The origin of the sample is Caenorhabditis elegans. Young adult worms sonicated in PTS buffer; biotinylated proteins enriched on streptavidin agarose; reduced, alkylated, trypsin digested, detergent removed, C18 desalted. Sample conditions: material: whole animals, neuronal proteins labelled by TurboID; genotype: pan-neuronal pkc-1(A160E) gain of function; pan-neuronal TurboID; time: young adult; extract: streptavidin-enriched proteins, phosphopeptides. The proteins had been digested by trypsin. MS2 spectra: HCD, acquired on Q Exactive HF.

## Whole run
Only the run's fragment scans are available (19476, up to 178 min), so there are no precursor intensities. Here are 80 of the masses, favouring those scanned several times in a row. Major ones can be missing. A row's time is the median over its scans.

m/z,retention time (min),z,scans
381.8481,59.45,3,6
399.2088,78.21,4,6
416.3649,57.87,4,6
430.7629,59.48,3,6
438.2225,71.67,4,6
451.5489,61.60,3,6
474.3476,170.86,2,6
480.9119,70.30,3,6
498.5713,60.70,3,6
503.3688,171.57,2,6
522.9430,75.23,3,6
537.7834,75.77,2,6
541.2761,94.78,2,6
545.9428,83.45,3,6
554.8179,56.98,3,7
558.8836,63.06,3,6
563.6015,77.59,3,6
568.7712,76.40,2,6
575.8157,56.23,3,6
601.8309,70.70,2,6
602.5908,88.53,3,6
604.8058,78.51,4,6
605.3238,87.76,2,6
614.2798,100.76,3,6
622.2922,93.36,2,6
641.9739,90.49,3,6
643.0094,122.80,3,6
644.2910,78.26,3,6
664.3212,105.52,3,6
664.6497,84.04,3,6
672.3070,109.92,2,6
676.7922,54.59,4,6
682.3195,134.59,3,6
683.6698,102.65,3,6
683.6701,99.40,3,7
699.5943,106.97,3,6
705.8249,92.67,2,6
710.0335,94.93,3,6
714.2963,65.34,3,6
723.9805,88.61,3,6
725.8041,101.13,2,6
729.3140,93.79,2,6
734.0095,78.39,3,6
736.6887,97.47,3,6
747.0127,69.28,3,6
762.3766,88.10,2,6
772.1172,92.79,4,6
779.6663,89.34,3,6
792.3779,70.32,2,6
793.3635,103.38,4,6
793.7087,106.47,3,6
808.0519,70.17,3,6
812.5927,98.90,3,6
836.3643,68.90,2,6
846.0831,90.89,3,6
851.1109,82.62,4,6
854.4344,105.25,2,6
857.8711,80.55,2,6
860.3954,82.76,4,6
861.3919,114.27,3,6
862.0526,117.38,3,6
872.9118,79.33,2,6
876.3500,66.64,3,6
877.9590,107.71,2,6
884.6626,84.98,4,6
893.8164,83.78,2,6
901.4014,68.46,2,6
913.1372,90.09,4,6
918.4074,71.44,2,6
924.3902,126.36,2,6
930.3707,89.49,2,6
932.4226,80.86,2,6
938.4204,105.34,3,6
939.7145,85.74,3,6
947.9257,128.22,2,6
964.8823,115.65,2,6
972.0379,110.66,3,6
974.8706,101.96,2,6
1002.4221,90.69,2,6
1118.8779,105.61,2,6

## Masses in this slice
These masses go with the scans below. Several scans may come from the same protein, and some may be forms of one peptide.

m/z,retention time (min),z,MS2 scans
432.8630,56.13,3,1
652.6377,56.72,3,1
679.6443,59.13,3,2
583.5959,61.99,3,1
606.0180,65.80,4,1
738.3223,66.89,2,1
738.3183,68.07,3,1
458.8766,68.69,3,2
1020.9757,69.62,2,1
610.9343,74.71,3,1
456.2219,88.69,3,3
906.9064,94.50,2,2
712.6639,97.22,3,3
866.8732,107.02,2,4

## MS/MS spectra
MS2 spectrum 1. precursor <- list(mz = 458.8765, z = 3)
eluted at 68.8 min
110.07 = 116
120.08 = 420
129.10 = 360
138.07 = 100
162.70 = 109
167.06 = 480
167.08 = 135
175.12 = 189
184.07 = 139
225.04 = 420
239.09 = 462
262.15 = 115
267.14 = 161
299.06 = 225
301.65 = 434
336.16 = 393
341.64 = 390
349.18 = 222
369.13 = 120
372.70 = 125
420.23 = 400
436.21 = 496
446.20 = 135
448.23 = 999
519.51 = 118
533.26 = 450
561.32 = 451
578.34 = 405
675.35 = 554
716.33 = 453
Ions assigned: 120.08 immonium F, 175.12 y1, 262.15 y2, 267.14 y5++, 301.65 y6-H3PO4++, 349.18 y3, 372.70 b7-H3PO4++, 420.23 a4, 436.21 y4, 448.23 b4, 533.26 y5, 561.32 b5, 675.35 b6, 716.33 y7-H3PO4
Leading candidate: RGSFLNS(+79.97)PSSSR [confident]
Source protein: GLOBIN domain-containing protein (glb-22, H9G343)

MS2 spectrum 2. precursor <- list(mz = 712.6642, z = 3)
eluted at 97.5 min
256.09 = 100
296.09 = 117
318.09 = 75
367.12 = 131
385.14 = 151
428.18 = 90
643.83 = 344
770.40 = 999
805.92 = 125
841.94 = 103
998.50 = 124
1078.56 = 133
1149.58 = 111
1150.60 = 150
Ions assigned: 256.09 b3-H3PO4, 428.18 b5-H3PO4, 643.83 y11++, 770.40 y14++, 805.92 y15++, 1078.56 y9, 1149.58 y10, 1150.60 y10 isotope
Leading candidate: AS(+79.97)DTAAPGVHADQSDVIVFR [likely]; alternatively ASDT(+79.97)AAPGVHADQSDVIVFR [unlikely]
These differ only in where the modification sits.
Source protein: Dynactin subunit 4 (dnc-4, Q18194)

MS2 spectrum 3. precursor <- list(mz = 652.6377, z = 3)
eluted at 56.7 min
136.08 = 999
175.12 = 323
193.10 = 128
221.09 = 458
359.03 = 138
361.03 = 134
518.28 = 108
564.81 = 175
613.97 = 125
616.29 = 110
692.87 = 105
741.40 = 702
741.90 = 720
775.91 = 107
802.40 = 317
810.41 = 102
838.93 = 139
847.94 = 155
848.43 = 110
Ions assigned: 136.08 immonium Y, 175.12 y1, 193.10 a2, 221.09 b2, 564.81 y9++, 692.87 y11++, 741.40 y12++, 741.90 y12++ isotope, 775.91 y13-H3PO4++, 847.94 y15-H3PO4++
Leading candidate: YGSS(+79.97)PQQSRPVEEQKR [probable]
Source protein: LisH domain-containing protein (CELE_F46B6.5, H2L2B2)

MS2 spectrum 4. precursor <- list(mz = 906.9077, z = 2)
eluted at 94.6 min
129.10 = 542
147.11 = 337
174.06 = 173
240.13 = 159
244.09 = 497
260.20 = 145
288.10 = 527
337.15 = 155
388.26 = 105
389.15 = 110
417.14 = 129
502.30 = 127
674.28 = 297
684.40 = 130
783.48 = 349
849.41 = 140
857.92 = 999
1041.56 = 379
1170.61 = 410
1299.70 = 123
Ions assigned: 129.10 y1-H2O, 147.11 y1, 174.06 b1, 244.09 NE internal, 260.20 y2, 288.10 b2, 388.26 y3, 389.15 a3, 417.14 b3, 502.30 y4, 674.28 b5, 684.40 y6-H3PO4, 783.48 y7-H3PO4, 857.92 p-H3PO4++, 1041.56 y9-H3PO4, 1170.61 y10-H3PO4
Leading candidate: (+42.01)-MNEKEEEVS(+79.97)LNQIK [confident]
Source protein: Amino Acid Transporter (aat-2, Q19151)

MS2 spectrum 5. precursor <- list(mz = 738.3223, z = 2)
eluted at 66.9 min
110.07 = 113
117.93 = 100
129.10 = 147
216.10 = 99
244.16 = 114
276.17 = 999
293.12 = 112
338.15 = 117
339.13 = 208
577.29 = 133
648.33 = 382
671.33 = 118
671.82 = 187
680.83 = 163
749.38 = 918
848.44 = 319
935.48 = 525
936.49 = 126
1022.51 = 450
Ions assigned: 216.10 b2, 276.17 y2, 577.29 y5, 648.33 y6, 749.38 y7, 848.44 y8, 935.48 y9, 1022.51 y10
Leading candidate: QSS(+79.97)ASSVTASVDTR [probable]; alternatively QS(+79.97)SASSVTASVDTR [unlikely]
These differ only in where the modification sits.
Source protein: Protein SZT2 (CELE_F54B3.1, O62263)

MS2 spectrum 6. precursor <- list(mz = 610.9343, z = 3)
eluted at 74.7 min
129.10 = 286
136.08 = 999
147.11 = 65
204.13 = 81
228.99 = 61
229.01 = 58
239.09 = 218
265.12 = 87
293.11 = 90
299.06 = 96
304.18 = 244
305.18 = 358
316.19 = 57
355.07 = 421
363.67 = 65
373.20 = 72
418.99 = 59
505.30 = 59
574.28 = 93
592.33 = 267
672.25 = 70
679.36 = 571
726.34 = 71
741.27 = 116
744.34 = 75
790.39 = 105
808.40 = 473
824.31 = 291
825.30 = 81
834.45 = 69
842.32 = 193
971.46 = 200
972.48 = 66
Ions assigned: 129.10 y1-H2O, 136.08 immonium Y, 147.11 y1, 204.13 y2, 265.12 TY internal, 293.11 YE internal, 304.18 b2, 305.18 y3, 373.20 b3-H3PO4, 505.30 y5, 574.28 b5-H3PO4, 592.33 y6, 672.25 b5, 679.36 y7, 741.27 b6-H2O, 790.39 y8-H2O, 808.40 y8, 842.32 b7-H2O, 971.46 y9
Leading candidate: RFS(+79.97)SNSTYESSSLTGK [likely]; alternatively RFSS(+79.97)NSTYESSSLTGK [unlikely]
These differ only in where the modification sits.
Source protein: Homeobox protein cut-like ceh-44 (ceh-44, Q9BL02)

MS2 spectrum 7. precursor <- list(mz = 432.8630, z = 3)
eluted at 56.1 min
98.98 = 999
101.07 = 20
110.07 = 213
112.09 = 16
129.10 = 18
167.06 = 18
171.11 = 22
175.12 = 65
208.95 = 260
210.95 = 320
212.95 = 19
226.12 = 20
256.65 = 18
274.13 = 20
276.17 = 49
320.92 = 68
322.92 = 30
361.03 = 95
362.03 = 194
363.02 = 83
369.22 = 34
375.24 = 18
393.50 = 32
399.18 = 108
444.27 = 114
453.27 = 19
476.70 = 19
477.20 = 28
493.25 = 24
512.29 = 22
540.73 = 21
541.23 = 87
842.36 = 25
Ions assigned: 101.07 immonium Q, 110.07 immonium H, 112.09 immonium R-NH3, 171.11 a2, 175.12 y1, 256.65 y4++, 276.17 y2, 375.24 y3, 399.18 y9+++, 476.70 y7-H2O++, 477.20 y7-NH3++, 512.29 y4, 540.73 y8-H2O++, 541.23 y8-NH3++, 842.36 y6
Leading candidate: TPQQS(+79.97)YHVTR [possible]; alternatively TPQQSY(+79.97)HVTR [possible]; alternatively T(+79.97)PQQSYHVTR [unlikely]
These differ only in where the modification sits.
Source protein: Protein kinase domain-containing protein (gskl-2, Q93344)

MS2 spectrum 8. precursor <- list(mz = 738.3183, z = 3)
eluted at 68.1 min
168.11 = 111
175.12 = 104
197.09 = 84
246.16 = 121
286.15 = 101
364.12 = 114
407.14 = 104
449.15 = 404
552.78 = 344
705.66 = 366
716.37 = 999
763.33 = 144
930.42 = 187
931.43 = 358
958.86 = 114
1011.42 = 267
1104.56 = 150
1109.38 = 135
Ions assigned: 175.12 y1, 286.15 b2, 552.78 y11++, 705.66 p-H3PO4+++, 716.37 y7, 1011.42 b8-H3PO4, 1104.56 y11, 1109.38 b8
Leading candidate: RES(+79.97)NESYYPGPHPTAANSR [unlikely]; alternatively RESNES(+79.97)YYPGPHPTAANSR [unlikely]
These differ only in where the modification sits.
Source protein: Probable muscarinic acetylcholine receptor gar-1 (gar-1, Q18007), if the peptide is right

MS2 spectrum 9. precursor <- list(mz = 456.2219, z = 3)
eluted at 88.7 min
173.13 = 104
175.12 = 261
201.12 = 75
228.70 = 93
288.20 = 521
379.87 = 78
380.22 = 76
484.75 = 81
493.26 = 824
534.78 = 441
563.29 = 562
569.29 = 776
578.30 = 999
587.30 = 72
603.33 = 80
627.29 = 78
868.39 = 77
Ions assigned: 173.13 a2, 175.12 y1, 201.12 b2, 288.20 y2, 380.22 y5++, 484.75 y7-NH3++, 493.26 y7++, 534.78 y8-H3PO4++, 578.30 y9-H3PO4++, 603.33 y4, 627.29 y9++
Leading candidate: IST(+79.97)PERWELR [confident]
Source protein: Probable pre-mRNA-splicing factor ATP-dependent RNA helicase mog-5 (mog-5, Q09530)

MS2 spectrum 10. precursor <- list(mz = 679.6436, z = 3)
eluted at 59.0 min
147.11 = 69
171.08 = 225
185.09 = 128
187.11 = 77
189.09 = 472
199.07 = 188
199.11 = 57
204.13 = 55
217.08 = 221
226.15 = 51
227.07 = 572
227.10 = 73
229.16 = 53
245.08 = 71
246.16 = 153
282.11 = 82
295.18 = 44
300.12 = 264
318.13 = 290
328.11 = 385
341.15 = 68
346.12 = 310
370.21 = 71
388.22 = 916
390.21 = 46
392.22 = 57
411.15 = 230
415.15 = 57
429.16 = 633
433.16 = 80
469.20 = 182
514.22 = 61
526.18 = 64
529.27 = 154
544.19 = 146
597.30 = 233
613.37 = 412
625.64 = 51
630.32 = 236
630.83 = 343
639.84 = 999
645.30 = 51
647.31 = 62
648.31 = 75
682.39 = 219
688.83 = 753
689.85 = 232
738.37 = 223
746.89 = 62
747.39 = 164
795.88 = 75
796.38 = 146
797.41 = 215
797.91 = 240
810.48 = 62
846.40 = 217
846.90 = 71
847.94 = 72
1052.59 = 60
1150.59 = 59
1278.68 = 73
Ions assigned: 147.11 y1, 185.09 PS internal, 187.11 y2-NH3, 199.11 PE-CO internal, 204.13 y2, 217.08 a2, 226.15 PK internal, 227.07 b2-H2O, 227.10 PE internal, 245.08 b2, 318.13 a3, 328.11 b3-H2O, 341.15 PEN internal, 346.12 b3, 370.21 y4-H2O, 388.22 y4, 429.16 b4-H2O, 433.16 DTTD internal, 469.20 PENQ internal, 544.19 b5-H2O, 597.30 PENQK internal, 613.37 y6, 639.84 y12-H3PO4++, 682.39 y7-H3PO4, 688.83 y12++, 738.37 y13++, 746.89 y14-H3PO4++, 795.88 y14++, 797.41 y15-H3PO4++, 797.91 y15-H3PO4++ isotope, 810.48 y8-H3PO4, 846.40 y15++, 847.94 y16-H3PO4++, 1052.59 y10-H3PO4, 1278.68 y12-H3PO4
Leading candidate: (+42.01)-SDTTDVPENQKS(+79.97)PKPSGK [confident]
Source protein: Uncharacterized protein K07E8.7 (K07E8.7, O16686)

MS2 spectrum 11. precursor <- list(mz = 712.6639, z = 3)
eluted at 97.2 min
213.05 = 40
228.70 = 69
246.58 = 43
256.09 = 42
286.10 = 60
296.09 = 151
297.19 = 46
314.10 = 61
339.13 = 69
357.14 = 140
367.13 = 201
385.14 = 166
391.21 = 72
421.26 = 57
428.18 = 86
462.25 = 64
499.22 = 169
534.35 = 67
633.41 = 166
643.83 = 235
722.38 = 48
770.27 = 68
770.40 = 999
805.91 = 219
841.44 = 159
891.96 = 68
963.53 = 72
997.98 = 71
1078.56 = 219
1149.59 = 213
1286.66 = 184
Ions assigned: 256.09 b3-H3PO4, 357.14 b4-H3PO4, 391.21 PGVH internal, 421.26 y3, 428.18 b5-H3PO4, 462.25 PGVHA internal, 499.22 b6-H3PO4, 534.35 y4, 633.41 y5, 643.83 y11++, 770.40 y14++, 805.91 y15++, 841.44 y16++, 891.96 y17++, 963.53 y8, 1078.56 y9, 1149.59 y10, 1286.66 y11
Leading candidate: AS(+79.97)DTAAPGVHADQSDVIVFR [probable]; alternatively ASDT(+79.97)AAPGVHADQSDVIVFR [unlikely]
These differ only in where the modification sits.
Source protein: Dynactin subunit 4 (dnc-4, Q18194)

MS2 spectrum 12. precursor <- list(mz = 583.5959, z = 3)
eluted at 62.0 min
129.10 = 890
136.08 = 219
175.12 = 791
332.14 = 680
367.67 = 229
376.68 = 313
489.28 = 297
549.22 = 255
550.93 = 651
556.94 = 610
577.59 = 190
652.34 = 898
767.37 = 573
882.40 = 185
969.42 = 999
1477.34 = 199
Ions assigned: 136.08 immonium Y, 175.12 y1, 332.14 b5-H2O++, 489.28 y4, 549.22 b9++, 550.93 p-H3PO4+++, 577.59 p-H2O+++, 652.34 y5, 767.37 y6, 882.40 y7, 969.42 y8
Leading candidate: RRSNS(+79.97)VSDDYSVQR [possible]; alternatively RRS(+79.97)NSVSDDYSVQR [unlikely]; alternatively RRSNSVS(+79.97)DDYSVQR [unlikely]
These differ only in where the modification sits.
Source protein: Leucine carboxyl methyltransferase 1 (lcmt-1, P46554)

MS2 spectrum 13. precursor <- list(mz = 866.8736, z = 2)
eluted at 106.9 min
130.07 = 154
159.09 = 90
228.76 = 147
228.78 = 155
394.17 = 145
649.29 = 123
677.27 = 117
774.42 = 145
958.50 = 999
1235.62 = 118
Ions assigned: 159.09 immonium W, 394.17 y3, 677.27 b7-H3PO4, 774.42 y7, 958.50 y9, 1235.62 y12
Leading candidate: S(+79.97)GSWGGYPSPAVLSC(+57.02)K [possible]; alternatively SGS(+79.97)WGGYPSPAVLSC(+57.02)K [possible]
These differ only in where the modification sits.
Source protein: Mps one binder kinase activator-like 2 (mob-2, G5ECT9)

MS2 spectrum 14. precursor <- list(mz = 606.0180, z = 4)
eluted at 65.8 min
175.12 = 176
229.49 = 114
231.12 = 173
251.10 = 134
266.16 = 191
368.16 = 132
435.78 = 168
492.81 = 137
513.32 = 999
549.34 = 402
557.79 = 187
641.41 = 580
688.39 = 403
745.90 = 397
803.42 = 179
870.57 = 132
Ions assigned: 175.12 y1, 266.16 b2, 435.78 y7++, 492.81 y8++, 513.32 y4, 549.34 y9++, 641.41 y5, 688.39 y11++, 745.90 y12++, 803.42 y13++, 870.57 y7
Leading candidate: KHS(+79.97)S(+79.97)DTDDYDLNTKKPIQR [likely]; alternatively KHS(+79.97)SDT(+79.97)DDYDLNTKKPIQR [unlikely]; alternatively KHSS(+79.97)DT(+79.97)DDYDLNTKKPIQR [unlikely]
These differ only in where the modification sits.
Source protein: Homeobox protein cut-like ceh-44 (ceh-44, Q9BL02)

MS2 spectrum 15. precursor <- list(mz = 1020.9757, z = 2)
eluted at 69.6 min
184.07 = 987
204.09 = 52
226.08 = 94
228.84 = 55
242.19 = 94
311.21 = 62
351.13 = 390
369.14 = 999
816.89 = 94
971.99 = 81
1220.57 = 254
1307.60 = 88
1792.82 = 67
Ions assigned: 242.19 b2, 311.21 b3-H3PO4, 816.89 y16++, 971.99 p-H3PO4++, 1220.57 y12, 1307.60 y13
Leading candidate: IKS(+79.97)PVESPC(+57.02)SSQAGASSLR [possible]
Source protein: Homeobox protein cut-like ceh-44 (ceh-44, Q9BL02), if the peptide is right

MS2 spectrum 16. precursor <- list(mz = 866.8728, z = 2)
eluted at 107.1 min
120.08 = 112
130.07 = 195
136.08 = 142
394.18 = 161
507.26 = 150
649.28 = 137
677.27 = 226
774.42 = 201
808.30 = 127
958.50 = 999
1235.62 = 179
Ions assigned: 136.08 immonium Y, 394.18 y3, 507.26 y4, 677.27 b7-H3PO4, 774.42 y7, 958.50 y9, 1235.62 y12
Leading candidate: S(+79.97)GSWGGYPSPAVLSC(+57.02)K [possible]; alternatively SGS(+79.97)WGGYPSPAVLSC(+57.02)K [possible]
These differ only in where the modification sits.
Source protein: Mps one binder kinase activator-like 2 (mob-2, G5ECT9)

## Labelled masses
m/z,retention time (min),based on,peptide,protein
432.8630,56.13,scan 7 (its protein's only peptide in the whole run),TPQQS(+79.97)YHVTR (site uncertain),gskl-2 (rests on one peptide)
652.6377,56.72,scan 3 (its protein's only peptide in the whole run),YGSS(+79.97)PQQSRPVEEQKR,LisH domain-containing protein (H2L2B2) (rests on one peptide)
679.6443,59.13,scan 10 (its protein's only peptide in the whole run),(+42.01)-SDTTDVPENQKS(+79.97)PKPSGK,K07E8.7 (rests on one peptide)
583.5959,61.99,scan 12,RRSNS(+79.97)VSDDYSVQR (site uncertain),lcmt-1
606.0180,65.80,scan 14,KHS(+79.97)S(+79.97)DTDDYDLNTKKPIQR (site uncertain),ceh-44
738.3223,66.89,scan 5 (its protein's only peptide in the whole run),QSS(+79.97)ASSVTASVDTR (site uncertain),Protein SZT2 (O62263) (rests on one peptide)
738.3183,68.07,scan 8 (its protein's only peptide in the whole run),RES(+79.97)NESYYPGPHPTAANSR (only a guess),"gar-1, if the peptide is right (rests on one peptide)"
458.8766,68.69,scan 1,RGSFLNS(+79.97)PSSSR,glb-22
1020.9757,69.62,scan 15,IKS(+79.97)PVESPC(+57.02)SSQAGASSLR (uncertain),"ceh-44, if the peptide is right"
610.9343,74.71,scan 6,RFS(+79.97)SNSTYESSSLTGK (site uncertain),ceh-44
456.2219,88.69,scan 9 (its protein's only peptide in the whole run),IST(+79.97)PERWELR,mog-5 (rests on one peptide)
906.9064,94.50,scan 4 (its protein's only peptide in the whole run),(+42.01)-MNEKEEEVS(+79.97)LNQIK,aat-2 (rests on one peptide)
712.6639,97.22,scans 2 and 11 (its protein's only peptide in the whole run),AS(+79.97)DTAAPGVHADQSDVIVFR (site uncertain),dnc-4 (rests on one peptide)
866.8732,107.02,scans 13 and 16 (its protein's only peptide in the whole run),S(+79.97)GSWGGYPSPAVLSC(+57.02)K (site uncertain),mob-2 (rests on one peptide)

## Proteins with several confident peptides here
- Scans 6 and 14: 2 peptides of Homeobox protein cut-like ceh-44 (ceh-44, Q9BL02). These scans cover residues 794-809 and 1089-1107 of its 1273 residues. Scan 15 may belong here too.